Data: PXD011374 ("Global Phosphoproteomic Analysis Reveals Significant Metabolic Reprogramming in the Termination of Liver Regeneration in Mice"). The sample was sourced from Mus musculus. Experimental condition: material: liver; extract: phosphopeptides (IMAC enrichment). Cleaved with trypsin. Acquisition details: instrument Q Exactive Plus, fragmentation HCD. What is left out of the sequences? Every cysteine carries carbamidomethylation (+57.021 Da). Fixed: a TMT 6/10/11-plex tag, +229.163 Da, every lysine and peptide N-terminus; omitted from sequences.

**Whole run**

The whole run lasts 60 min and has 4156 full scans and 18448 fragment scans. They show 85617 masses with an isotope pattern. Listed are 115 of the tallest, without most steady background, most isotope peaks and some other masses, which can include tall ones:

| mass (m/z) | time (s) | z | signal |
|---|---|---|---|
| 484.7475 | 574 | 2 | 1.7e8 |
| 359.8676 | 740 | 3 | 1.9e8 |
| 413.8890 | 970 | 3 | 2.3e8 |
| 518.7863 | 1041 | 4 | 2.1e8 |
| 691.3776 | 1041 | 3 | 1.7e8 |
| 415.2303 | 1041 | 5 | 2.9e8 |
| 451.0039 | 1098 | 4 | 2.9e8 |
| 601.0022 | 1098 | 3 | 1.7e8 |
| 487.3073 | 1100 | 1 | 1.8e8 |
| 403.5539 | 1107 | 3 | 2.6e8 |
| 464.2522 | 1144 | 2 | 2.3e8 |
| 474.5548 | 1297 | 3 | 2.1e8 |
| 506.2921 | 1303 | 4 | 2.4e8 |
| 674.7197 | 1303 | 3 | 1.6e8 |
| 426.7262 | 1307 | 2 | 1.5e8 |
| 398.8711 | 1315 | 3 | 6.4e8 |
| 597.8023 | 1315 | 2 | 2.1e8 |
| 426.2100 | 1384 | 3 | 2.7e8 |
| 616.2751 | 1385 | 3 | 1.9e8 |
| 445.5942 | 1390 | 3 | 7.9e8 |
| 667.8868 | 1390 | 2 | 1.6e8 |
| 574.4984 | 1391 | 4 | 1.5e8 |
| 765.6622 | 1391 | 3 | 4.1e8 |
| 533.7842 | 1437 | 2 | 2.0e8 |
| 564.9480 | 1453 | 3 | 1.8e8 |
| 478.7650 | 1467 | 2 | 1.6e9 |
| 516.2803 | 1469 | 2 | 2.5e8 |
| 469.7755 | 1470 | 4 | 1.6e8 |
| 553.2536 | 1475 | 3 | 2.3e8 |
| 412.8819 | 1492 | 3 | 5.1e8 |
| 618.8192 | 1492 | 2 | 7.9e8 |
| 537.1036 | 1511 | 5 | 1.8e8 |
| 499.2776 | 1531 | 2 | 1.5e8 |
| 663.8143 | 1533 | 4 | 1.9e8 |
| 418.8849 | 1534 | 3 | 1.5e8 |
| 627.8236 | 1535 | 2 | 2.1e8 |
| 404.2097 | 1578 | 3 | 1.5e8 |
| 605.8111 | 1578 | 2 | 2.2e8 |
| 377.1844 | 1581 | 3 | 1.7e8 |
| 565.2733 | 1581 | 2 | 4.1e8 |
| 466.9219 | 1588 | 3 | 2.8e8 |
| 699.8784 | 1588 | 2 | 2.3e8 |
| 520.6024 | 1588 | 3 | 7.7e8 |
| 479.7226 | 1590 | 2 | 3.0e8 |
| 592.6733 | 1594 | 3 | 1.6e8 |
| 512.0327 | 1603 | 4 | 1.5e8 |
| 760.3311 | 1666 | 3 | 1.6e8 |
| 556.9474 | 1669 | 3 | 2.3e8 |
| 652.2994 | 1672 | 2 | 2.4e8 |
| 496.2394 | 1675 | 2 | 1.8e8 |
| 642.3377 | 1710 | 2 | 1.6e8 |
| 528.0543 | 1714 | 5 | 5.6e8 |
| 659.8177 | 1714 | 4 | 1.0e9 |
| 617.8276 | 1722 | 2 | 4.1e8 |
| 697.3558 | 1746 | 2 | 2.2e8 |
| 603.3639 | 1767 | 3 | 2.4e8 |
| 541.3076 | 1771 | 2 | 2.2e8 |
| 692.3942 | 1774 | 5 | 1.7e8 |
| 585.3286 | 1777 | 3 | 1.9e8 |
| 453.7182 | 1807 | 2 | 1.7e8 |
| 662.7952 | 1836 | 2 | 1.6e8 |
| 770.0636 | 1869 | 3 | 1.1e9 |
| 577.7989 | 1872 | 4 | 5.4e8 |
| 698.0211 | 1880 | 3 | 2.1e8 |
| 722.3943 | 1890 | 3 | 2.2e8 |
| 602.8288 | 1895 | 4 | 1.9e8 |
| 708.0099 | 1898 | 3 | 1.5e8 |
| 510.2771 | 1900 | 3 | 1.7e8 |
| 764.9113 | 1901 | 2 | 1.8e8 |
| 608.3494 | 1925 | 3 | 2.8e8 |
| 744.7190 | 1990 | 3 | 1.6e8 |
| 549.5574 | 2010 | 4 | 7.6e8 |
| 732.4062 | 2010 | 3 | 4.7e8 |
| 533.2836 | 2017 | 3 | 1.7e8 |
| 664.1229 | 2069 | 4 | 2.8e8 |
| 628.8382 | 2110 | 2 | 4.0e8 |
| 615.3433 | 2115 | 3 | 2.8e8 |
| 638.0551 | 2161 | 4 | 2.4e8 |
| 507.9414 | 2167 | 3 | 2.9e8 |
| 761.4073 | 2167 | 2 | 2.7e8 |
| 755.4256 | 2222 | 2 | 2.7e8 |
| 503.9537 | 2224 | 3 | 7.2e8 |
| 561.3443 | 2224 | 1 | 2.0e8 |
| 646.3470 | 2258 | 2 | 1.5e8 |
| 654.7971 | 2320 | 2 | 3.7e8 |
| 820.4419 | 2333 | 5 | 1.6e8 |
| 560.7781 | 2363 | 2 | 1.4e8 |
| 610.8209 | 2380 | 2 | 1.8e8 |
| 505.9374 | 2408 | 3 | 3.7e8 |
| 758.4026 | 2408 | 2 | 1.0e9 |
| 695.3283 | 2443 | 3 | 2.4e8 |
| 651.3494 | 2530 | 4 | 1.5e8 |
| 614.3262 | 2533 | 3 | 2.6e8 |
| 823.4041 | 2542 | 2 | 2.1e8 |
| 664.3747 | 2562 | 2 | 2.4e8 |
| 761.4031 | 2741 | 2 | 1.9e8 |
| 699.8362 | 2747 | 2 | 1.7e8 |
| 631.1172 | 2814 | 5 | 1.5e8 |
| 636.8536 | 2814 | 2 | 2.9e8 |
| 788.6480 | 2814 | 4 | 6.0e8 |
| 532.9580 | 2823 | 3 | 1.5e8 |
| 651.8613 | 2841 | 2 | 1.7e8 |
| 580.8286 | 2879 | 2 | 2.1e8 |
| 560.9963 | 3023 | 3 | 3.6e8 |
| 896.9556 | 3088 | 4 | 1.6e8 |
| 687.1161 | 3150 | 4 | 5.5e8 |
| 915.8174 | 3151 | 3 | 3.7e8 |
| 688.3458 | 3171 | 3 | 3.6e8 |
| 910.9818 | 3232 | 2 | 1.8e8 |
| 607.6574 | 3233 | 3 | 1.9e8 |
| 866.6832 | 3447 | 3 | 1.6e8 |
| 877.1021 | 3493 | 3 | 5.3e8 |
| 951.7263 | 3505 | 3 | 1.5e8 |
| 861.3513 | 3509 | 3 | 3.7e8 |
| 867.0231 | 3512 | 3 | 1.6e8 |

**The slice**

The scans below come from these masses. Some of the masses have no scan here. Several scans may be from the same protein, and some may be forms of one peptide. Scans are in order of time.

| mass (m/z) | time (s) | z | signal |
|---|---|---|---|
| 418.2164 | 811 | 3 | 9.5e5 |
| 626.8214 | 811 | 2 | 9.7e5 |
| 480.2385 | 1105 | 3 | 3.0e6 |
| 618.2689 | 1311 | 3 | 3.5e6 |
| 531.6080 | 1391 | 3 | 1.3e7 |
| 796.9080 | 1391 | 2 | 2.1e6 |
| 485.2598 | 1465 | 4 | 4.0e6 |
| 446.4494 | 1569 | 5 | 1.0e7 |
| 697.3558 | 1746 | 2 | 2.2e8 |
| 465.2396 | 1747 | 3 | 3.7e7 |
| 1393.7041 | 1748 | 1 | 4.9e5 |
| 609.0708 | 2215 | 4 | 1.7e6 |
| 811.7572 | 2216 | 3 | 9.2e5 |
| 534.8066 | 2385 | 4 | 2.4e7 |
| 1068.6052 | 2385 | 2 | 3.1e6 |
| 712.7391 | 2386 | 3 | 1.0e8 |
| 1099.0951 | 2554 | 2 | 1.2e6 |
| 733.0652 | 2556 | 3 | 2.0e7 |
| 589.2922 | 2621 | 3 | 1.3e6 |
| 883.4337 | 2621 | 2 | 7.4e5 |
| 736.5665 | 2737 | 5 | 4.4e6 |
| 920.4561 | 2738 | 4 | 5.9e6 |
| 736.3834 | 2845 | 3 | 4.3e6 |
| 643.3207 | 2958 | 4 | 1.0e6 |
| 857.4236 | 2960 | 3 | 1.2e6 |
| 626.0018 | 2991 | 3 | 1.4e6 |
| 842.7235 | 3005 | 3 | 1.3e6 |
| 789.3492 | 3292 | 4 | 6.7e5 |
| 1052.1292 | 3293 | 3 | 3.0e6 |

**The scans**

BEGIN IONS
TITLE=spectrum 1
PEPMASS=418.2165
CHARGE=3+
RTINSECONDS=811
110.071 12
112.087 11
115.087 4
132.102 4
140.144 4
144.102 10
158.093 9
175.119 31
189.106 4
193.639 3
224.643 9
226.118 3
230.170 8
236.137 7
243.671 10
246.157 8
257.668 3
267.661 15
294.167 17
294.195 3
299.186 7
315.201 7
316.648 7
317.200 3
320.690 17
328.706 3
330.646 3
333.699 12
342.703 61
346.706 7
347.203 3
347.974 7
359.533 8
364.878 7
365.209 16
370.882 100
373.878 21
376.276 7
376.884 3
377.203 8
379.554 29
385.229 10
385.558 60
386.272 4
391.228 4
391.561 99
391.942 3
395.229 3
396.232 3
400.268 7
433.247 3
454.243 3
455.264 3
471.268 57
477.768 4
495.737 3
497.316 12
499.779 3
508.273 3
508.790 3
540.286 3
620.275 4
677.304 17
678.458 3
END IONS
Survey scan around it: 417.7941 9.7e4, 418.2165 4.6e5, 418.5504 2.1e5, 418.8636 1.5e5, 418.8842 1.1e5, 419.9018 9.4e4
Ions assigned: y1 at 175.12, y2 at 246.16, y4 at 471.27, y4(2+) at 236.14, b1 at 386.27, b1(2+) at 193.64, b2(2+) at 257.67, y1-NH3 at 158.09, y4-NH3 at 454.24, y5-H3PO4 at 540.29, b3-H2O(2+) at 299.19, b4-H3PO4(2+) at 342.70, b5-H3PO4(2+) at 391.23, b6-H3PO4(2+) at 455.26, b6-NH3(2+) at 495.74, precursor-H3PO4(3+) at 385.56, imm. R-NH3 at 112.09, intact tag at 230.17
Candidates:
1) RQTS[Phospho]PQAR (leaning, 80%)
2) RQT[Phospho]SPQAR (doubtful, 15%)
The doubt is over which residue is modified.

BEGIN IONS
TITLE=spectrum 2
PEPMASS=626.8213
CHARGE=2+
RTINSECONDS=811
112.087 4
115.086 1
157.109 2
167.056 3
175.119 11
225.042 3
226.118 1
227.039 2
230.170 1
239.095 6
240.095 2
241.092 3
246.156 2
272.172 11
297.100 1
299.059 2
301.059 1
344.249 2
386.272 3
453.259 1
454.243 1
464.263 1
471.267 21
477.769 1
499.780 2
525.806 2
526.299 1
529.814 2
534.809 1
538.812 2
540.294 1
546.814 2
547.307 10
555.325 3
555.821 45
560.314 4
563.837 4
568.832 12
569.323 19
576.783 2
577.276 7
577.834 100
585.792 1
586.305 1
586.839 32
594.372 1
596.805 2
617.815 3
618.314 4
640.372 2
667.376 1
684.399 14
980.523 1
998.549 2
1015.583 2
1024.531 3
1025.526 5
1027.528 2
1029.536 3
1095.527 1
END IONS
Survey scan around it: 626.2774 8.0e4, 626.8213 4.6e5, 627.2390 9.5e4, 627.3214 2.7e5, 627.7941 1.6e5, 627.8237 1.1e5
Ions assigned: y1 at 175.12, y2 at 246.16, y4 at 471.27, b1 at 386.27, y1-H2O at 157.11, y4-H2O at 453.26, y4-NH3 at 454.24, y5-H3PO4 at 540.29, b4-H3PO4 at 684.40, precursor-H3PO4(2+) at 577.83, precursor-H2O(2+) at 617.82, precursor-NH3(2+) at 618.31, int PQ at 226.12, imm. R-NH3 at 112.09, intact tag at 230.17
Candidates:
1) RQTS[Phospho]PQAR (confident, 98%)

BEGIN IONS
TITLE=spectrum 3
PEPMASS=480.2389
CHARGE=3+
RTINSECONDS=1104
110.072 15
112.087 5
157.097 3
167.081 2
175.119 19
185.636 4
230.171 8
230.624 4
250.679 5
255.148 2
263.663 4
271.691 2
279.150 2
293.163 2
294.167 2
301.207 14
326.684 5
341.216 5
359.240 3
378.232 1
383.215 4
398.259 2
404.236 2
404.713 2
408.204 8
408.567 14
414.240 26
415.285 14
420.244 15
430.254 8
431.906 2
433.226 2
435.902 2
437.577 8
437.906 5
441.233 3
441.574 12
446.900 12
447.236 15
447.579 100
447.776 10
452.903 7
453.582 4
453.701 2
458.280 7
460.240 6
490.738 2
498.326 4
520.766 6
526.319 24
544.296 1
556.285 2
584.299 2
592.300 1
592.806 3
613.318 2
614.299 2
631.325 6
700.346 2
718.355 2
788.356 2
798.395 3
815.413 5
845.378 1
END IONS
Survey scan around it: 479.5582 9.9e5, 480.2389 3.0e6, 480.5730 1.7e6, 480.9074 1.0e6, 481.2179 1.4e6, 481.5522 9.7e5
Ions assigned: y1 at 175.12, b1 at 301.21, b2 at 398.26, b3 at 526.32, y5-H3PO4 at 544.30, y6-H3PO4 at 631.33, y7-H3PO4 at 718.36, y8-H3PO4 at 815.41, y8-H3PO4(2+) at 408.20, y10-H3PO4(2+) at 520.77, a3 at 498.33, precursor-H3PO4(3+) at 447.58, imm. R-NH3 at 112.09, intact tag at 230.17
Candidates:
1) APQPSSSGS[Phospho]RR (tentative, 45%)
2) APQPSSS[Phospho]GSRR (doubtful, 35%)
3) APQPSS[Phospho]SGSRR (doubtful, 10%)
The doubt is over which residue is modified.

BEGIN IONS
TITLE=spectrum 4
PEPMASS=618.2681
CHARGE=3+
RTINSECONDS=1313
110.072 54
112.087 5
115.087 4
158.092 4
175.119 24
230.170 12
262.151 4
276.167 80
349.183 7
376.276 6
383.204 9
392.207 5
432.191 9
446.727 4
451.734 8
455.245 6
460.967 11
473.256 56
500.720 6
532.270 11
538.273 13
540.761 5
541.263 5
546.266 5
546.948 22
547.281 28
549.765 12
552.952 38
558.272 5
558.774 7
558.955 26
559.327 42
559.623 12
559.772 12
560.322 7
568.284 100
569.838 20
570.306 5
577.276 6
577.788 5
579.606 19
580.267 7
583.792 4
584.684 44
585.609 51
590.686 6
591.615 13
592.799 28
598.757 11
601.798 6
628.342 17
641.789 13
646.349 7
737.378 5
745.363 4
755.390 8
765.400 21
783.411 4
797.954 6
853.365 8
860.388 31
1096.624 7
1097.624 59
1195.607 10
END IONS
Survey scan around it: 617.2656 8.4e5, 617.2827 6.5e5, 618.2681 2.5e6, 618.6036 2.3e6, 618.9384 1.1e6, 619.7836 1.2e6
Ions assigned: y1 at 175.12, y2 at 262.15, y3 at 349.18, y5 at 559.33, y7(2+) at 432.19, y8(2+) at 500.72, y11(2+) at 641.79, b6 at 853.37, y1-NH3 at 158.09, y6-H3PO4 at 628.34, y7-H3PO4 at 765.40, y7-H3PO4(2+) at 383.20, y8-H3PO4(2+) at 451.73, y11-H3PO4(2+) at 592.80, b3-H3PO4 at 473.26, b4-H3PO4 at 570.31, b6-H3PO4 at 755.39, b7-H3PO4(2+) at 446.73, b9-H3PO4(2+) at 598.76, precursor-H3PO4(3+) at 585.61, imm. H at 110.07, imm. R-NH3 at 112.09, intact tag at 230.17
Candidates:
1) SSS[Phospho]PGQHHS[Phospho]PLSSR (fairly confident, 85%)
2) SS[Phospho]SPGQHHS[Phospho]PLSSR (doubtful, 5%)
3) S[Phospho]SSPGQHHS[Phospho]PLSSR (doubtful, 5%)
The doubt is over which residue is modified.

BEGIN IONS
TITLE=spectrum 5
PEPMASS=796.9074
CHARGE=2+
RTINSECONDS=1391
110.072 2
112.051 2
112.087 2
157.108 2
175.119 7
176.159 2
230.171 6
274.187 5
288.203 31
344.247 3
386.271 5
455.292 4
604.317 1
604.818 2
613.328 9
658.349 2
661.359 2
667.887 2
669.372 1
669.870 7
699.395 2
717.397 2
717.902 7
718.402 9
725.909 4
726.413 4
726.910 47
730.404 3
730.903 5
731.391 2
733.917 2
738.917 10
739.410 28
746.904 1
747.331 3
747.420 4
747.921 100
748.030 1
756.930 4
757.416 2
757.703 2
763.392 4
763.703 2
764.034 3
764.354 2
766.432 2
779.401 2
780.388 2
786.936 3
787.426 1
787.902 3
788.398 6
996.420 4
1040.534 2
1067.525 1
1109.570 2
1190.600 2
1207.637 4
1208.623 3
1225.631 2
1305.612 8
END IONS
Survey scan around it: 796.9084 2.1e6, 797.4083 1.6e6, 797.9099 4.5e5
Ions assigned: y1 at 175.12, y2 at 288.20, y6 at 658.35, b1 at 386.27, b9 at 1305.61, y1-H2O at 157.11, y10-H3PO4 at 1109.57, b2-H3PO4 at 455.29, b9-H3PO4 at 1207.64, b9-H3PO4(2+) at 604.32, precursor-H3PO4(2+) at 747.92, precursor-H2O(2+) at 787.90, precursor-NH3(2+) at 788.40, imm. R-NH3 at 112.09, intact tag at 230.17, b9-H3PO4(2+) iso1 at 604.82
Candidates:
1) RS[Phospho]PERPTGDLR (confident, 98%)

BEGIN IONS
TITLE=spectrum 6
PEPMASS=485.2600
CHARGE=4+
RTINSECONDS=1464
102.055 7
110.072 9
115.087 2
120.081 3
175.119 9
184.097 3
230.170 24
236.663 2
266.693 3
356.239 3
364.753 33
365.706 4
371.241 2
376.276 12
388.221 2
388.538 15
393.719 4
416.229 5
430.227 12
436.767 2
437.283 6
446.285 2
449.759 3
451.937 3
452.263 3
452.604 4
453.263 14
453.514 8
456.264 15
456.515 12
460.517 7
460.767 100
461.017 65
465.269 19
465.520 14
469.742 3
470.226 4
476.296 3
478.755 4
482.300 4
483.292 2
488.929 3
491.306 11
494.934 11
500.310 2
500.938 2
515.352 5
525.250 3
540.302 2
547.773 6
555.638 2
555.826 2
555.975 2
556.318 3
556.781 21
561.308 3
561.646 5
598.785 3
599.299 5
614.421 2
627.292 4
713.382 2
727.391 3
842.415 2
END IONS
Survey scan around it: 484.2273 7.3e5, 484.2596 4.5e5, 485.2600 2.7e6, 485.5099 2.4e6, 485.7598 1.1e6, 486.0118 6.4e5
Ions assigned: y1 at 376.28, y2(2+) at 266.69, y4(2+) at 364.75, b2 at 500.31, b4(2+) at 365.71, b5(2+) at 430.23, b6(2+) at 478.76, y2-NH3 at 515.35, y3-NH3 at 614.42, y4-NH3(2+) at 356.24, y7-H3PO4(2+) at 491.31, y8-H3PO4(2+) at 555.83, b2-H2O at 482.30, b2-NH3 at 483.29, b4-NH3 at 713.38, b5-NH3 at 842.42, b8-H3PO4(2+) at 556.78, precursor-H3PO4(4+) at 460.77, imm. E at 102.06, intact tag at 230.17, precursor-H3PO4(4+) iso1 at 461.02
Candidates:
1) RNTEEPSS[Phospho]PVRK (leaning, 80%)
2) RNTEEPS[Phospho]SPVRK (doubtful, 15%)
The doubt is over which residue is modified.

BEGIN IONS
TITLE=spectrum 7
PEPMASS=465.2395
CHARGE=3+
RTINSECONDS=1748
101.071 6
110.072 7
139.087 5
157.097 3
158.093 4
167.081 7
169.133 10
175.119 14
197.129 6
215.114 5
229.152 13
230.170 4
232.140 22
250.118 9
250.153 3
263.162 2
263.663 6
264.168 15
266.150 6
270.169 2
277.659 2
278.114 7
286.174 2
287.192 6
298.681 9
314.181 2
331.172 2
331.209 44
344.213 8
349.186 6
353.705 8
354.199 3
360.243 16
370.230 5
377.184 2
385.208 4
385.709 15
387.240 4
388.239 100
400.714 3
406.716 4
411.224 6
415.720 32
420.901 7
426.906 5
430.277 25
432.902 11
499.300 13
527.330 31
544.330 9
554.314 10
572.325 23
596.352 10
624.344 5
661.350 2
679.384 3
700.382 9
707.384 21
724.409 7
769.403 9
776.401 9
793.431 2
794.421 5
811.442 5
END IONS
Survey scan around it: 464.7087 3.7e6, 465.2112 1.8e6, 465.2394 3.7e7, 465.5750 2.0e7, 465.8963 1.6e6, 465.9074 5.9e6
Ions assigned: y1 at 175.12, y2 at 232.14, y3 at 331.21, y4 at 430.28, y5 at 527.33, y5(2+) at 264.17, b1 at 287.19, b2 at 388.24, b4 at 572.33, b5 at 700.38, y1-NH3 at 158.09, y2-NH3 at 215.11, y3-NH3 at 314.18, y6-H3PO4 at 596.35, y6-H3PO4(2+) at 298.68, y7-H3PO4 at 724.41, y8-H3PO4 at 811.44, b2-H2O at 370.23, b4-H2O at 554.31, b6-H3PO4 at 769.40, a2 at 360.24, a4 at 544.33, int VG at 157.10, int PV-CO at 169.13, int PV at 197.13, imm. Q at 101.07, intact tag at 230.17
Candidates:
1) GTPSQS[Phospho]PVVGR (confident, 99%)

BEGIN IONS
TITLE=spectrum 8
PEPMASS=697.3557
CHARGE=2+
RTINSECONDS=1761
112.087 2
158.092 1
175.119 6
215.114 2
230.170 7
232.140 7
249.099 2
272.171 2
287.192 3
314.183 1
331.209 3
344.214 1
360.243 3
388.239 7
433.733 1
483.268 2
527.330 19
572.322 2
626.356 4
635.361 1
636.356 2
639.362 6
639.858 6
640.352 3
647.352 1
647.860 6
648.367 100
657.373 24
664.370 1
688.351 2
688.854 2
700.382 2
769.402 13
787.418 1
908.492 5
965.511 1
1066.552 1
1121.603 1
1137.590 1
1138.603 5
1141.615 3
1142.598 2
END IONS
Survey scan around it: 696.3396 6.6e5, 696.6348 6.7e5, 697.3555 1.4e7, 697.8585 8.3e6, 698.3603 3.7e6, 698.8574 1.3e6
The same neutral mass as scan 7, at another charge and at about the same time. The peaks in common include scan 7's b1, b2, b4, b5, y1, y2, y3 and y5.
Ions assigned: y1 at 175.12, y2 at 232.14, y3 at 331.21, y5 at 527.33, b1 at 287.19, b2 at 388.24, b4 at 572.32, b5 at 700.38, y1-NH3 at 158.09, y2-NH3 at 215.11, y3-NH3 at 314.18, y9-H3PO4 at 908.49, b6-H3PO4 at 769.40, a2 at 360.24, precursor-H3PO4(2+) at 648.37, precursor-H2O(2+) at 688.35, imm. R-NH3 at 112.09, intact tag at 230.17, precursor-H2O(2+) iso1 at 688.85
Candidates:
1) GTPSQS[Phospho]PVVGR (confident, 99%)

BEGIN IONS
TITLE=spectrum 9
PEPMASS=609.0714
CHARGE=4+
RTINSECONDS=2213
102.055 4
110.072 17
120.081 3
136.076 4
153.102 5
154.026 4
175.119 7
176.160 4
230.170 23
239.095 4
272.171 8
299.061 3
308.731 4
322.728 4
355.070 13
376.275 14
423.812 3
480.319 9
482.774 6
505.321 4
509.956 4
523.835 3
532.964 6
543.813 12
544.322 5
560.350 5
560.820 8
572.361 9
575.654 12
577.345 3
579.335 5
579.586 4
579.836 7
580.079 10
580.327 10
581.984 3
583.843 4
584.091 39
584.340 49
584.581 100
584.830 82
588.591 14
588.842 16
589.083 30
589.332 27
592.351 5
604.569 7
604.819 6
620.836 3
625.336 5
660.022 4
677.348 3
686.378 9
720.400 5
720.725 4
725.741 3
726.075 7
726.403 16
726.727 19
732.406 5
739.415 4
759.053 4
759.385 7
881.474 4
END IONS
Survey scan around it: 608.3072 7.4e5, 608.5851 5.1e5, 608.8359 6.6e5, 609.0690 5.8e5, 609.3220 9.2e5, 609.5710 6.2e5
Ions assigned: y1 at 376.28, y2 at 505.32, y3 at 592.35, y4 at 739.42, b2(2+) at 322.73, b6(2+) at 543.81, b7(2+) at 579.34, b9(2+) at 686.38, b10(3+) at 509.96, y6-H3PO4(2+) at 482.77, y9-H3PO4(2+) at 625.34, precursor-H3PO4(4+) at 584.58, precursor-H2O(4+) at 604.57, precursor-NH3(4+) at 604.82, imm. E at 102.06, imm. F at 120.08, intact tag at 230.17, b7(2+) iso1 at 579.84, precursor-H3PO4(4+) iso1 at 584.83
Candidates:
1) GKPETDAVDRS[Phospho]FSEK (confident, 98%)

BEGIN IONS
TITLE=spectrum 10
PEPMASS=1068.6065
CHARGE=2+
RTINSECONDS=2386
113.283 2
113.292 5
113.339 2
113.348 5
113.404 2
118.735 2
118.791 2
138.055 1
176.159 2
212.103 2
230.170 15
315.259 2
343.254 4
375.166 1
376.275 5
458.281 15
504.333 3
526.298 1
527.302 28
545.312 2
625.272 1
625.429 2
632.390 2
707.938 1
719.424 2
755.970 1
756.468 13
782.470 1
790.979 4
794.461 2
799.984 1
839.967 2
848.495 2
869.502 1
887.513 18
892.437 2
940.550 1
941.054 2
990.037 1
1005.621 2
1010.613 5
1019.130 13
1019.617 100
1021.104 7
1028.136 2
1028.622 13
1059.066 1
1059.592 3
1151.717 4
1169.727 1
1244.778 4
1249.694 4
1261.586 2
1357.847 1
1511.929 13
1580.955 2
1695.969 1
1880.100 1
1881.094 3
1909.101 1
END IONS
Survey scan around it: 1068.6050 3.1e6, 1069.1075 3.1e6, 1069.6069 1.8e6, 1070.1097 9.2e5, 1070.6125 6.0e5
Ions assigned: y1 at 376.28, y2 at 504.33, y3 at 632.39, y4 at 719.42, y6 at 887.51, y7 at 1244.78, y8 at 1357.85, y9(2+) at 707.94, y10 at 1511.93, y10(2+) at 756.47, y11(2+) at 839.97, b1 at 343.25, b2 at 458.28, b3 at 625.27, b6 at 892.44, b7 at 1249.69, y6-H2O at 869.50, y11-H3PO4 at 1580.96, y11-H3PO4(2+) at 790.98, y12-H3PO4 at 1695.97, y12-H3PO4(2+) at 848.50, b3-H3PO4 at 527.30, b6-H3PO4 at 794.46, b7-H3PO4 at 1151.72, a1 at 315.26, precursor-H3PO4(2+) at 1019.62, precursor-H2O(2+) at 1059.59, intact tag at 230.17
Candidates:
1) IDS[Phospho]PGLKPASQQK (confident, 99%)

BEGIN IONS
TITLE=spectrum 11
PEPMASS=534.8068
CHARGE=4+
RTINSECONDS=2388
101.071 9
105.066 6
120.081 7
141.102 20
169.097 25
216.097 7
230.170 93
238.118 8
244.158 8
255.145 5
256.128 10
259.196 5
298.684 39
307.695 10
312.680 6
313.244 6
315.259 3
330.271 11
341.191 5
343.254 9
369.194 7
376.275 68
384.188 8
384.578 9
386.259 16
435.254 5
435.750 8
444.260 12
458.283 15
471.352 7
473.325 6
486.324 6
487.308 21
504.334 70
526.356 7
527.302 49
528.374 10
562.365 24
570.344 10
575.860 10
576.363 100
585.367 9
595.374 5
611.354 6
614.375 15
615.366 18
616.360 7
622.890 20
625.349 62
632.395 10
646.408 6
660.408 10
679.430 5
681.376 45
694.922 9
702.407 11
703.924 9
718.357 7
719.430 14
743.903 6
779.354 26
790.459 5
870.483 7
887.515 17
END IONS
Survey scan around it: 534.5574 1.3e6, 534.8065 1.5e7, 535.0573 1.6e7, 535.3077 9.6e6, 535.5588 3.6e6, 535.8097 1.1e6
The same neutral mass as scan 10, at another charge and at about the same time. Recurring here: scan 10's b1, b2, y1, y2, y3, y4 and y6.
Ions assigned: y1 at 376.28, y2 at 504.33, y3 at 632.40, y4 at 719.43, y5 at 790.46, y6 at 887.52, y6(2+) at 444.26, y7(2+) at 622.89, y8(2+) at 679.43, b1 at 343.25, b2 at 458.28, b5 at 779.35, b7(2+) at 625.35, y2-H2O at 486.32, y2-NH3 at 487.31, y2-NH3(2+) at 244.16, y3-NH3 at 615.37, y6-NH3 at 870.48, y6-H2O(2+) at 435.25, y6-NH3(2+) at 435.75, y7-NH3(2+) at 614.38, b3-H3PO4 at 527.30, b5-H3PO4 at 681.38, b7-H3PO4(2+) at 576.36, b9-H3PO4(2+) at 660.41, b10-H3PO4(2+) at 703.92, b10-H2O(2+) at 743.90, a1 at 315.26, int PA-CO at 141.10, int PA at 169.10, int SQ at 216.10, int PAS-H2O at 238.12, int PAS at 256.13, int PASQ at 384.19, int LK at 471.35, int KPA at 526.36, int GLK at 528.37, imm. Q at 101.07, intact tag at 230.17
Candidates:
1) IDS[Phospho]PGLKPASQQK (confident, 99%)

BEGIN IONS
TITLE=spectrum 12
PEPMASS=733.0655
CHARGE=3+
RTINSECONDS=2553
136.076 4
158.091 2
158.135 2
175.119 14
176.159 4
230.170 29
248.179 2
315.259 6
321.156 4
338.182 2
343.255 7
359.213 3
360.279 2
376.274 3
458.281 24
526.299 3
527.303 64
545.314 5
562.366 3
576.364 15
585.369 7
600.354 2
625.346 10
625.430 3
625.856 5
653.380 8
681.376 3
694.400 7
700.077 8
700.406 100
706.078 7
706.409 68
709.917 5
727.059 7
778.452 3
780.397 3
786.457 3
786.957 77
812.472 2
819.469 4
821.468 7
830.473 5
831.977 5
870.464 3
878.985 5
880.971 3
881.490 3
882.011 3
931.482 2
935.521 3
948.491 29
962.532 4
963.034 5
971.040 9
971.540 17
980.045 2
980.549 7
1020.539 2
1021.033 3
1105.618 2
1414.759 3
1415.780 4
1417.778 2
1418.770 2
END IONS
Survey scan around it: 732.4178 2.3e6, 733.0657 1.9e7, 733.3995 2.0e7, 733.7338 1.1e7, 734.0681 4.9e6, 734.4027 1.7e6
Ions assigned: y1 at 175.12, y2 at 338.18, y6 at 780.40, y8 at 948.49, y9(2+) at 653.38, y10(2+) at 709.92, y12(2+) at 786.96, y13(2+) at 870.46, b1 at 343.26, b2 at 458.28, b7(2+) at 625.35, b9 at 1417.78, b12(2+) at 880.97, y1-NH3 at 158.09, y2-NH3 at 321.16, y12-NH3(2+) at 778.45, y13-H3PO4(2+) at 821.47, y14-H3PO4(2+) at 878.99, b3-H3PO4 at 527.30, b5-H3PO4 at 681.38, b7-H3PO4(2+) at 576.36, b12-H3PO4(2+) at 831.98, a1 at 315.26, precursor-H3PO4(3+) at 700.41, precursor-H2O(3+) at 727.06, imm. Y at 136.08, intact tag at 230.17, b9 iso1 at 1418.77
Candidates:
1) IDS[Phospho]PGLKPASQQVYR (confident, 99%)

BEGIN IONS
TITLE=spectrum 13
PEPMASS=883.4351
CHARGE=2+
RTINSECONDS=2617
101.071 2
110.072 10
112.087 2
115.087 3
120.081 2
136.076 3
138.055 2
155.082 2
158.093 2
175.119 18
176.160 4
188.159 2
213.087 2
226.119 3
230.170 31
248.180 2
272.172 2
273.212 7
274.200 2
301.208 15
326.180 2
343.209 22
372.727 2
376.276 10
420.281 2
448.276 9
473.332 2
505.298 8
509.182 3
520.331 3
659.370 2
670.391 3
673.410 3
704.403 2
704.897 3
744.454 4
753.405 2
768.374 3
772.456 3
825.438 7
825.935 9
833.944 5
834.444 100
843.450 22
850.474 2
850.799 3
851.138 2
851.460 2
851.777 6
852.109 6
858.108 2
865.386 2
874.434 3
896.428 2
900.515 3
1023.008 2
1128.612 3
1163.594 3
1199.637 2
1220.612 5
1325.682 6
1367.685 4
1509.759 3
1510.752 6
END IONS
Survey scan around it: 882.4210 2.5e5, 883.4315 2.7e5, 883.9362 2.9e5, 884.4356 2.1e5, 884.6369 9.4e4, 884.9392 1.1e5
Ions assigned: y1 at 175.12, y3 at 343.21, b1 at 301.21, b2 at 448.28, b3 at 505.30, b5 at 659.37, b6 at 772.46, b7 at 900.52, b11 at 1199.64, y1-NH3 at 158.09, y3-NH3 at 326.18, y9-H3PO4 at 768.37, y10-H3PO4 at 896.43, y13-H3PO4 at 1163.59, y14-H3PO4 at 1220.61, y15-H3PO4 at 1367.69, b13-H3PO4 at 1325.68, a1 at 273.21, a2 at 420.28, precursor-H3PO4(2+) at 834.44, precursor-H2O(2+) at 874.43, int GP at 155.08, imm. Q at 101.07, imm. R-NH3 at 112.09, imm. F at 120.08, intact tag at 230.17
Candidates:
1) AFGPGLQGGNAGS[Phospho]PAR (confident, 99%)

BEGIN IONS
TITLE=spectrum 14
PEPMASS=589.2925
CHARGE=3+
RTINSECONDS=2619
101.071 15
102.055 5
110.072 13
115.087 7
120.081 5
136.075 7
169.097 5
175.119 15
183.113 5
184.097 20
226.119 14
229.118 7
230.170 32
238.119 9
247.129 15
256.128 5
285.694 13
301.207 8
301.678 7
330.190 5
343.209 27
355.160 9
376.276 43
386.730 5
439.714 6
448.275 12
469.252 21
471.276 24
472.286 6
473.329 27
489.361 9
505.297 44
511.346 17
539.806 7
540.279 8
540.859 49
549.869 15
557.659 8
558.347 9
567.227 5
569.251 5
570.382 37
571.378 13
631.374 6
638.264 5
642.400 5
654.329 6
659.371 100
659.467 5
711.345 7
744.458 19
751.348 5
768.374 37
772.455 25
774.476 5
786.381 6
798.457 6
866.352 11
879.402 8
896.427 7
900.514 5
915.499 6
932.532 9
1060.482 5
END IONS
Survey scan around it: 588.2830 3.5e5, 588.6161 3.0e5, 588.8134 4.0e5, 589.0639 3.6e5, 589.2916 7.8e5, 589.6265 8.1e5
The same neutral mass as scan 13, in a different charge state and at about the same time. The peaks in common include that scan's b1, b2, b3, b5, b6, b7, y1 and y3.
Ions assigned: y1 at 175.12, y3 at 343.21, y5 at 567.23, y6 at 638.26, y9 at 866.35, b1 at 301.21, b2 at 448.28, b3 at 505.30, b5 at 659.37, b6 at 772.46, b7 at 900.51, y5-H3PO4 at 469.25, y7-H3PO4 at 654.33, y9-H3PO4 at 768.37, y10-H3PO4 at 896.43, a5 at 631.37, a6 at 744.46, imm. Q at 101.07, imm. F at 120.08, intact tag at 230.17
Candidates:
1) AFGPGLQGGNAGS[Phospho]PAR (confident, 99%)

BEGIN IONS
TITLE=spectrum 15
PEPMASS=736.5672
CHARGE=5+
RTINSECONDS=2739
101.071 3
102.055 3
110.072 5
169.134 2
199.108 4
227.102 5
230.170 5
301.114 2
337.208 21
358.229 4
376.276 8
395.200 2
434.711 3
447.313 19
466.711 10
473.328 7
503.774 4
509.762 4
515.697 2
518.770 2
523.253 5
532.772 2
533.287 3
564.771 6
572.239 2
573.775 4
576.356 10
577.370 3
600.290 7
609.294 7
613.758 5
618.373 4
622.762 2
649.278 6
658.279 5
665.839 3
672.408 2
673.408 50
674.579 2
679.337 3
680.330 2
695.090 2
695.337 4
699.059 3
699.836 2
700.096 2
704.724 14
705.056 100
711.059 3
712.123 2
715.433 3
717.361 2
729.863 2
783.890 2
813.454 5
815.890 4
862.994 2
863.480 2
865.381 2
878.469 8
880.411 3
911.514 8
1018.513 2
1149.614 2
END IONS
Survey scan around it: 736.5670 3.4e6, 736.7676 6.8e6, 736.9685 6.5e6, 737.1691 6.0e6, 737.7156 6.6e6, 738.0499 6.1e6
Ions assigned: y1 at 376.28, y2 at 447.31, y3 at 576.36, y4 at 673.41, y4(2+) at 337.21, y12(2+) at 813.45, y13(2+) at 862.99, y14(2+) at 911.51, b6(2+) at 515.70, b7(2+) at 572.24, b8(2+) at 622.76, b9(2+) at 658.28, b3-H3PO4 at 533.29, b4-H3PO4 at 680.33, b6-H3PO4(2+) at 466.71, b7-H3PO4(2+) at 523.25, b8-H3PO4(2+) at 573.78, b8-H2O(2+) at 613.76, b9-H3PO4(2+) at 609.29, b9-H2O(2+) at 649.28, b10-H3PO4(2+) at 665.84, b11-H3PO4(2+) at 729.86, b13-H3PO4(2+) at 815.89, b14-H3PO4(2+) at 880.41, int EP-CO at 199.11, int EP at 227.10, int QGD at 301.11, imm. Q at 101.07, imm. E at 102.06, imm. H at 110.07, intact tag at 230.17
Candidates:
1) SFS[Phospho]M[Oxidation]HDLTAIQGDEPVGHRPYQTLPEAK (tentative, 55%)
2) S[Phospho]FSM[Oxidation]HDLTAIQGDEPVGHRPYQTLPEAK (tentative, 40%)
The doubt is over which residue is modified.

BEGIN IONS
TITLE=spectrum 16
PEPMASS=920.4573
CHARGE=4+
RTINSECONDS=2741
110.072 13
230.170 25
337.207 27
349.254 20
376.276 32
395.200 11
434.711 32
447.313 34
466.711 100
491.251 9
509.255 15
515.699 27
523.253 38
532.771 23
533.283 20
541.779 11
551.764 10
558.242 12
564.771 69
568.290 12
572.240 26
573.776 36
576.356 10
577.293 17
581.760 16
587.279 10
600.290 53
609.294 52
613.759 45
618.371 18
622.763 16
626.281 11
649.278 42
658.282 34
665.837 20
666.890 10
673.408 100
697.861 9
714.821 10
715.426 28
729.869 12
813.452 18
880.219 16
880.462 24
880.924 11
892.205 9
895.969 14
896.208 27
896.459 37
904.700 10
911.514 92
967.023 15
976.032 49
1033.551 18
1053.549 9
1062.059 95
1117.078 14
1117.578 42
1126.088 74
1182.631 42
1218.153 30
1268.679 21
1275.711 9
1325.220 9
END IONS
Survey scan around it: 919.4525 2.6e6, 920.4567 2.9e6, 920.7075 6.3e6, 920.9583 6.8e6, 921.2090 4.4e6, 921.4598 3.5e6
Ions assigned: y1 at 376.28, y2 at 447.31, y3 at 576.36, y4 at 673.41, y4(2+) at 337.21, y9 at 1275.71, y12(2+) at 813.45, y14(2+) at 911.51, y15(2+) at 976.03, y16(2+) at 1033.55, y17(2+) at 1062.06, y18(2+) at 1126.09, y19(2+) at 1182.63, y20(2+) at 1218.15, y21(2+) at 1268.68, y22(2+) at 1325.22, b6(2+) at 515.70, b7(2+) at 572.24, b8(2+) at 622.76, b9(2+) at 658.28, b10(2+) at 714.82, y15-H2O(2+) at 967.02, y17-NH3(2+) at 1053.55, y18-H2O(2+) at 1117.08, y18-NH3(2+) at 1117.58, b6-H3PO4(2+) at 466.71, b7-H3PO4(2+) at 523.25, b8-H3PO4(2+) at 573.78, b8-H2O(2+) at 613.76, b9-H3PO4(2+) at 609.29, b9-H2O(2+) at 649.28, b10-H3PO4(2+) at 665.84, b11-H3PO4(2+) at 729.87, precursor-H3PO4(4+) at 895.97, imm. H at 110.07, intact tag at 230.17
Candidates:
1) S[Phospho]FSM[Oxidation]HDLTAIQGDEPVGHRPYQTLPEAK (tentative, 60%)
2) SFS[Phospho]M[Oxidation]HDLTAIQGDEPVGHRPYQTLPEAK (tentative, 40%)
The doubt is over which residue is modified.

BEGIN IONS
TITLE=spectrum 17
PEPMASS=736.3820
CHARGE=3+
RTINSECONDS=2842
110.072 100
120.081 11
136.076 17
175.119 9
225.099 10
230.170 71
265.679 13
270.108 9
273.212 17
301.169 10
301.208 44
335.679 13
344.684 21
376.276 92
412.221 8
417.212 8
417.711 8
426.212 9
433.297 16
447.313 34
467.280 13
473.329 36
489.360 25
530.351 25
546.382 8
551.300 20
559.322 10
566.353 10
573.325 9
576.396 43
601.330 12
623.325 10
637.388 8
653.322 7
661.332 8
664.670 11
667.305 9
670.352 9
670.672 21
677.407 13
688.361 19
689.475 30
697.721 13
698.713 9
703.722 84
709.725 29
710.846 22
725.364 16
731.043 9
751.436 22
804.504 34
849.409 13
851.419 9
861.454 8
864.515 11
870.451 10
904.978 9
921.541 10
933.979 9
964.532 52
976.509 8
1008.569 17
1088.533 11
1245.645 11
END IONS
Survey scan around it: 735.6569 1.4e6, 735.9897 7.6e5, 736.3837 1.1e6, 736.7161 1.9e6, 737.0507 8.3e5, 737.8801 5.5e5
Ions assigned: y1 at 376.28, y2 at 489.36, y3 at 576.40, y4 at 689.48, y5 at 804.50, y6 at 964.53, y7(2+) at 551.30, y9 at 1245.65, y9(2+) at 623.33, b1 at 301.21, b6 at 849.41, y15-H3PO4(2+) at 904.98, b3-H3PO4 at 467.28, b4-H3PO4 at 566.35, b5-H3PO4 at 637.39, b6-H3PO4 at 751.44, b7-H3PO4 at 864.52, b8-H3PO4 at 921.54, b9-H3PO4 at 1008.57, b9-H2O at 1088.53, b12-H3PO4(2+) at 710.85, a1 at 273.21, precursor-H3PO4(3+) at 703.72, int SH at 225.10, imm. H at 110.07, intact tag at 230.17
Candidates:
1) APS[Phospho]VANIGSHCDLSLK (confident, 99%)

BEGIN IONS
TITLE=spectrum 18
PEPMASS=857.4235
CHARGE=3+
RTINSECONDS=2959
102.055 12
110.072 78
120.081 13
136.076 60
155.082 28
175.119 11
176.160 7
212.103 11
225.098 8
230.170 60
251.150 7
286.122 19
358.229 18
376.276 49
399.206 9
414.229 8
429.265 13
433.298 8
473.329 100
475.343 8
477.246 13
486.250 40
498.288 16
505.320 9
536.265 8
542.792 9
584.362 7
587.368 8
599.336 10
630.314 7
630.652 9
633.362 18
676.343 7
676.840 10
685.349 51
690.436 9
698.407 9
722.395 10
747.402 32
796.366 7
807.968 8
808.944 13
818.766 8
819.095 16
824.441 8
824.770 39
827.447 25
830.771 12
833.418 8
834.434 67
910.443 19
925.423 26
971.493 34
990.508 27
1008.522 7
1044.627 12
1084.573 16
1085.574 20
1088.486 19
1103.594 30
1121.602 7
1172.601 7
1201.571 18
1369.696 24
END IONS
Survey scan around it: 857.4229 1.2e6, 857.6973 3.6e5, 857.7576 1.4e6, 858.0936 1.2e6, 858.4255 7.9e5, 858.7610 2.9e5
Ions assigned: y1 at 376.28, y2 at 473.33, y3 at 633.36, y4 at 747.40, y5 at 834.43, y6 at 971.49, y6(2+) at 486.25, y7 at 1084.57, y7(2+) at 542.79, y10 at 1369.70, y10(2+) at 685.35, b1 at 358.23, b2 at 429.27, b6 at 925.42, b7 at 1088.49, b8 at 1201.57, y6-H2O(2+) at 477.25, y10-H2O(2+) at 676.34, y10-NH3(2+) at 676.84, b3-H3PO4 at 498.29, b4-H3PO4 at 599.34, b5-H3PO4 at 698.41, b6-H3PO4 at 827.45, b7-H3PO4 at 990.51, b8-H3PO4 at 1103.59, precursor-H3PO4(3+) at 824.77, int PG at 155.08, int HS at 225.10, int LH at 251.15, int PGM at 286.12, int LPGM at 399.21, int PGMLH at 536.27, imm. E at 102.06, imm. H at 110.07, imm. Y at 136.08, intact tag at 230.17, y7 iso1 at 1085.57
Candidates:
1) QAS[Phospho]TVEYLPGMLHSNCPK (fairly confident, 90%)
2) QAST[Phospho]VEYLPGMLHSNCPK (doubtful, 5%)
The doubt is over which residue is modified.

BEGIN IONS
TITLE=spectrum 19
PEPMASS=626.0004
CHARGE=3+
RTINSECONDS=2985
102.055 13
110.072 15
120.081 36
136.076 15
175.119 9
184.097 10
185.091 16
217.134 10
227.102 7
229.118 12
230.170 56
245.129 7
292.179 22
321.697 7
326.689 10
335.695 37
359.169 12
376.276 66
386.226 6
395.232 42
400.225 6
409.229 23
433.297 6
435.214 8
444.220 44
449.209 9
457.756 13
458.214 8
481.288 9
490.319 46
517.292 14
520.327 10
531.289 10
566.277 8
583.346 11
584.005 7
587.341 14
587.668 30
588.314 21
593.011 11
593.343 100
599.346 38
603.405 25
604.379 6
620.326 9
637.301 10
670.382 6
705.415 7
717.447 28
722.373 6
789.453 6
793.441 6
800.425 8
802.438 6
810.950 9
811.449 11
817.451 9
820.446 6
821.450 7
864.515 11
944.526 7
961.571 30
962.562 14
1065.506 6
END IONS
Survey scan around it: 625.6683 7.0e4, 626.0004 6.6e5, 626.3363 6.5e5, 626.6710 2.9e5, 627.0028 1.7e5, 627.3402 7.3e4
Ions assigned: y1 at 376.28, y2 at 490.32, y3 at 603.41, y4 at 717.45, y5 at 864.52, y6 at 961.57, y6(2+) at 481.29, b5(2+) at 458.21, b8(2+) at 637.30, b3-H3PO4 at 583.35, b3-H3PO4(2+) at 292.18, b4-H3PO4 at 670.38, b4-H3PO4(2+) at 335.70, b5-H3PO4 at 817.45, b5-H3PO4(2+) at 409.23, b5-H2O(2+) at 449.21, b6-H3PO4(2+) at 457.76, b7-H3PO4(2+) at 531.29, b8-H3PO4(2+) at 588.31, precursor-H3PO4(3+) at 593.34, precursor-NH3(3+) at 620.33, int FP-CO at 217.13, int FP at 245.13, int PFN at 359.17, imm. F at 120.08, intact tag at 230.17
Candidates:
1) RQS[Phospho]SFPFNLNK (fairly confident, 90%)
2) RQSS[Phospho]FPFNLNK (doubtful, 5%)
The doubt is over which residue is modified.

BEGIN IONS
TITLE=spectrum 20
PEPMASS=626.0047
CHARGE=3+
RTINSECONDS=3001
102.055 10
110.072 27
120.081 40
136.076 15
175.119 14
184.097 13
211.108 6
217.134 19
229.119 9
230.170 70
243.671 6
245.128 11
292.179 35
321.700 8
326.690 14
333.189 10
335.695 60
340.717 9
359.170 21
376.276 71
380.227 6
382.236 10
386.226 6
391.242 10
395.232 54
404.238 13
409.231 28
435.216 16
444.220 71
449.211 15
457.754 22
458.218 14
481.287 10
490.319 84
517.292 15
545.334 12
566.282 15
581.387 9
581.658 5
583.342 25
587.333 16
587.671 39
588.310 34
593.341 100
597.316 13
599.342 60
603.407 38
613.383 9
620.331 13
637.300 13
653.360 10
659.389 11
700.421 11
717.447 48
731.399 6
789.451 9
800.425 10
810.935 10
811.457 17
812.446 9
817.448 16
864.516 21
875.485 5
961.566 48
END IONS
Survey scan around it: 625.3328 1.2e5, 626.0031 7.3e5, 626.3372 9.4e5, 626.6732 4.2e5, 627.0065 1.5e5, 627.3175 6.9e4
Same precursor as scan 19 and at about the same time. Shared peaks include scan 19's b8(2+), y1, y2, y3, y4, y5, y6 and y6(2+).
Ions assigned: y1 at 376.28, y2 at 490.32, y3 at 603.41, y4 at 717.45, y5 at 864.52, y6 at 961.57, y6(2+) at 481.29, b5(2+) at 458.22, b8(2+) at 637.30, y4-NH3 at 700.42, b3-H3PO4(2+) at 292.18, b4-H3PO4(2+) at 335.70, b5-H3PO4 at 817.45, b5-H3PO4(2+) at 409.23, b5-H2O(2+) at 449.21, b6-H3PO4(2+) at 457.75, b8-H3PO4(2+) at 588.31, precursor-H3PO4(3+) at 593.34, precursor-NH3(3+) at 620.33, int FP-CO at 217.13, int FP at 245.13, int PFN at 359.17, imm. F at 120.08, intact tag at 230.17
Candidates:
1) RQS[Phospho]SFPFNLNK (fairly confident, 85%)
2) RQSS[Phospho]FPFNLNK (doubtful, 5%)
The doubt is over which residue is modified.

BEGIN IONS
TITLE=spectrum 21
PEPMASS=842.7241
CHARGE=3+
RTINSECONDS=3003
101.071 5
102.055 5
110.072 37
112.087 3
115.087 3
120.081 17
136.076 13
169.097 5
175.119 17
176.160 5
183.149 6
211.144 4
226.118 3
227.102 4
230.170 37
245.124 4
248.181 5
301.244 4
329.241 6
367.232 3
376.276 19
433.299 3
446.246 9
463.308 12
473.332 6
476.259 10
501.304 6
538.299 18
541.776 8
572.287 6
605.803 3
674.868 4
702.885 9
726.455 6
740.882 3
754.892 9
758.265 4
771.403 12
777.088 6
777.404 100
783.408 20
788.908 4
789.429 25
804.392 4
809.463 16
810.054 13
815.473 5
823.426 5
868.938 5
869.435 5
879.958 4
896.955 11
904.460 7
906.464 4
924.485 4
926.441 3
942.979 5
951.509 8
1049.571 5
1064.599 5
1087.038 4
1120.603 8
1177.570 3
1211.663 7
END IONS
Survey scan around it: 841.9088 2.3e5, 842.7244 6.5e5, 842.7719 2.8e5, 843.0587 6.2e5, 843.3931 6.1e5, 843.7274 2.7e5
Ions assigned: y1 at 175.12, y4 at 538.30, y7 at 823.43, y8 at 924.49, y10 at 1120.60, y12(2+) at 702.89, y14(2+) at 788.91, b2 at 446.25, y2-NH3 at 245.12, y8-H2O at 906.46, y16-H3PO4(2+) at 879.96, b4-H3PO4 at 572.29, imm. Q at 101.07, imm. R-NH3 at 112.09, imm. Y at 136.08, intact tag at 230.17
Candidates:
1) TDGS[Phospho]IS[Phospho]GDRQPVTVADYISR (fairly confident, 90%)

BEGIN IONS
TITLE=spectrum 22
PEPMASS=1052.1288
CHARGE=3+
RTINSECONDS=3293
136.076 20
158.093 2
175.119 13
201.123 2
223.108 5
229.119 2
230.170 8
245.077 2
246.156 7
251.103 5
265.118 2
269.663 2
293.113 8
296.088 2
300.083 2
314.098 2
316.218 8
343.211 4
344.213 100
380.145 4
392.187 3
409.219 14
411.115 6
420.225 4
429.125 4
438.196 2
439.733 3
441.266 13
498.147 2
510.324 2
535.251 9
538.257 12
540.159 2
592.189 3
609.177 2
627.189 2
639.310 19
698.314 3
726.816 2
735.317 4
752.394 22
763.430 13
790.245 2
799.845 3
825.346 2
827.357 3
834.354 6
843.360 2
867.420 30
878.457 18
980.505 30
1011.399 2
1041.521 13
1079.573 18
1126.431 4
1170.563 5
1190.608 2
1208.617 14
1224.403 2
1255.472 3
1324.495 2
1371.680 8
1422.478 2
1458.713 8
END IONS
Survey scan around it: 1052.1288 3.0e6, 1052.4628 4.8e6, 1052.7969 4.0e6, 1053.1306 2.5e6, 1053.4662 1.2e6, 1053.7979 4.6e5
Ions assigned: y1 at 175.12, y2 at 246.16, y3 at 409.22, y4 at 538.26, y5 at 639.31, y6 at 752.39, y7 at 867.42, y8 at 980.51, y9 at 1079.57, y10 at 1208.62, y11 at 1371.68, y12 at 1458.71, b1 at 344.21, b2 at 441.27, b5 at 763.43, b6 at 878.46, b7 at 1041.52, b8 at 1170.56, y1-NH3 at 158.09, y10-H2O at 1190.61, a1 at 316.22, a3 at 510.32, int EV-CO at 201.12, int SY-CO at 223.11, int EV at 229.12, int DE at 245.08, int SY at 251.10, int YE-CO at 265.12, int YE at 293.11, int ESY at 380.15, int PPPQ at 420.23, int PPQD at 438.20, int PPPQD at 535.25, int PPPQDY at 698.31, imm. Y at 136.08, intact tag at 230.17
Candidates:
1) NPPPQDYES[Phospho]DDESYEVLDLTEYAR (confident, 98%)

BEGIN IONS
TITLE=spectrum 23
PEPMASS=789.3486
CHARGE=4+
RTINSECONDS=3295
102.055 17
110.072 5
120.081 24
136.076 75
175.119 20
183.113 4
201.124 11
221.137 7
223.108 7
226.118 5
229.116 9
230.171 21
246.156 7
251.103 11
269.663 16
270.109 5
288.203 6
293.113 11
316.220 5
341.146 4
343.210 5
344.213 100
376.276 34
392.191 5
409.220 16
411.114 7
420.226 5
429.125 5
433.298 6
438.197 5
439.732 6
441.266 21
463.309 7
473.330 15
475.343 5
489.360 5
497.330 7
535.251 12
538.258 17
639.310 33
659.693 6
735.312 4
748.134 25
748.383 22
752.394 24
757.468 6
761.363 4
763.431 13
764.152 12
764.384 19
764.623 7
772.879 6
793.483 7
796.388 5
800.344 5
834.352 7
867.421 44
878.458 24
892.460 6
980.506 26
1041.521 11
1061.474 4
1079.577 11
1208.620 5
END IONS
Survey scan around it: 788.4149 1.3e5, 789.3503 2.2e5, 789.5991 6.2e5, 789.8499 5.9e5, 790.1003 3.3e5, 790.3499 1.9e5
Same neutral mass as scan 22, at another charge and at about the same time. Recurring here: scan 22's y3, y4, y5, y6, y7, y8, y9 and y10.
Ions assigned: y1 at 175.12, y2 at 246.16, y3 at 409.22, y4 at 538.26, y5 at 639.31, y6 at 752.39, y7 at 867.42, y8 at 980.51, y9 at 1079.58, y10 at 1208.62, b1 at 344.21, b2 at 441.27, b5 at 763.43, b6 at 878.46, b7 at 1041.52, y3-NH3 at 392.19, a1 at 316.22, int EV-CO at 201.12, int SY-CO at 223.11, int PQ at 226.12, int EV at 229.12, int SY at 251.10, int YE at 293.11, int PQD at 341.15, int PPPQ at 420.23, int PPQD at 438.20, int PPPQD at 535.25, imm. E at 102.06, imm. Y at 136.08, intact tag at 230.17
Candidates:
1) NPPPQDYES[Phospho]DDESYEVLDLTEYAR (tentative, 60%)
2) NPPPQDYESDDES[Phospho]YEVLDLTEYAR (doubtful, 35%)
The doubt is over which residue is modified.

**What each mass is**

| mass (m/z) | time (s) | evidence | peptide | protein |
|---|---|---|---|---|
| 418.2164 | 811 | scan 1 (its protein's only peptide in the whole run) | RQTS[Phospho]PQAR (site uncertain) | Ttc28 (rests on one peptide) |
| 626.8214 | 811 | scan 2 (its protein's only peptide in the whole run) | RQTS[Phospho]PQAR | Ttc28 (rests on one peptide) |
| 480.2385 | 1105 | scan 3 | APQPSSSGS[Phospho]RR (site uncertain) | Tmem238 |
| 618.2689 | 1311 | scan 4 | SSS[Phospho]PGQHHS[Phospho]PLSSR (site uncertain) | Zc3h13 |
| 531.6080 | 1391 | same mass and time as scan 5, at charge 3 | RS[Phospho]PERPTGDLR | Zc3h13 |
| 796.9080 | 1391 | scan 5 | RS[Phospho]PERPTGDLR | Zc3h13 |
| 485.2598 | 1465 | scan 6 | RNTEEPSS[Phospho]PVRK (site uncertain) | Zc3h13 |
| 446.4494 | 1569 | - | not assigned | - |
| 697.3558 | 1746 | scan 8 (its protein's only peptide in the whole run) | GTPSQS[Phospho]PVVGR | Agfg1 (rests on one peptide) |
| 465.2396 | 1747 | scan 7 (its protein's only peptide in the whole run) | GTPSQS[Phospho]PVVGR | Agfg1 (rests on one peptide) |
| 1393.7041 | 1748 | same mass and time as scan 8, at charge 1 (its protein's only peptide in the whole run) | GTPSQS[Phospho]PVVGR | Agfg1 (rests on one peptide) |
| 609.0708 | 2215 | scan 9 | GKPETDAVDRS[Phospho]FSEK | Tjp1 |
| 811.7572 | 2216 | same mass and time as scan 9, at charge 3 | GKPETDAVDRS[Phospho]FSEK | Tjp1 |
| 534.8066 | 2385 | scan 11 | IDS[Phospho]PGLKPASQQK | Tjp1 |
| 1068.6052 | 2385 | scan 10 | IDS[Phospho]PGLKPASQQK | Tjp1 |
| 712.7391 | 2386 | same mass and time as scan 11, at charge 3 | IDS[Phospho]PGLKPASQQK | Tjp1 |
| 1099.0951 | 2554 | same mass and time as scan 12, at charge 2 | IDS[Phospho]PGLKPASQQVYR | a variant or close relative of Tjp1 |
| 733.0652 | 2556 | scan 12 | IDS[Phospho]PGLKPASQQVYR | a variant or close relative of Tjp1 |
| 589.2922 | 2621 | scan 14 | AFGPGLQGGNAGS[Phospho]PAR | Flna |
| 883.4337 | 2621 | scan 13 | AFGPGLQGGNAGS[Phospho]PAR | Flna |
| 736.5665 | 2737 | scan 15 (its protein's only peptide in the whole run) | SFS[Phospho]M[Oxidation]HDLTAIQGDEPVGHRPYQTLPEAK (site uncertain) | Reep3 (rests on one peptide) |
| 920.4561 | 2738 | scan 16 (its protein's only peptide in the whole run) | S[Phospho]FSM[Oxidation]HDLTAIQGDEPVGHRPYQTLPEAK (site uncertain) | Reep3 (rests on one peptide) |
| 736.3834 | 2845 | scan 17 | APS[Phospho]VANIGSHCDLSLK | Flna |
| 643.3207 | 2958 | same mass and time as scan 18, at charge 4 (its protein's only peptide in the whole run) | QAS[Phospho]TVEYLPGMLHSNCPK (site uncertain) | Smg8 (rests on one peptide) |
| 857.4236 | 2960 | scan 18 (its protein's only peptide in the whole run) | QAS[Phospho]TVEYLPGMLHSNCPK (site uncertain) | Smg8 (rests on one peptide) |
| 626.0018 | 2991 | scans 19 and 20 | RQS[Phospho]SFPFNLNK (site uncertain) | Ppp2r5d |
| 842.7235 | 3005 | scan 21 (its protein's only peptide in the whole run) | TDGS[Phospho]IS[Phospho]GDRQPVTVADYISR | Fxr2 (rests on one peptide) |
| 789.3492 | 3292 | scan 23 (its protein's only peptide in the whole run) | NPPPQDYES[Phospho]DDESYEVLDLTEYAR (site uncertain) | Fundc1 (rests on one peptide) |
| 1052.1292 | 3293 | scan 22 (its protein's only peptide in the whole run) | NPPPQDYES[Phospho]DDESYEVLDLTEYAR | Fundc1 (rests on one peptide) |

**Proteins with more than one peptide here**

- Scans 4, 5 and 6: 3 peptides of Zinc finger CCCH domain-containing protein 13 (Zc3h13, E9Q784). These scans cover residues 76-86, 103-114 and 316-329 of its 1729 residues.
- Scans 9, 10, 11 and 12: 3 peptides of Tight junction protein 1 (Tjp1, P39447) or of its close relatives.
- Scans 13, 14 and 17: 2 peptides of Filamin-A (Flna, Q8BTM8). These scans cover residues 1072-1087 and 2150-2165 of its 2647 residues.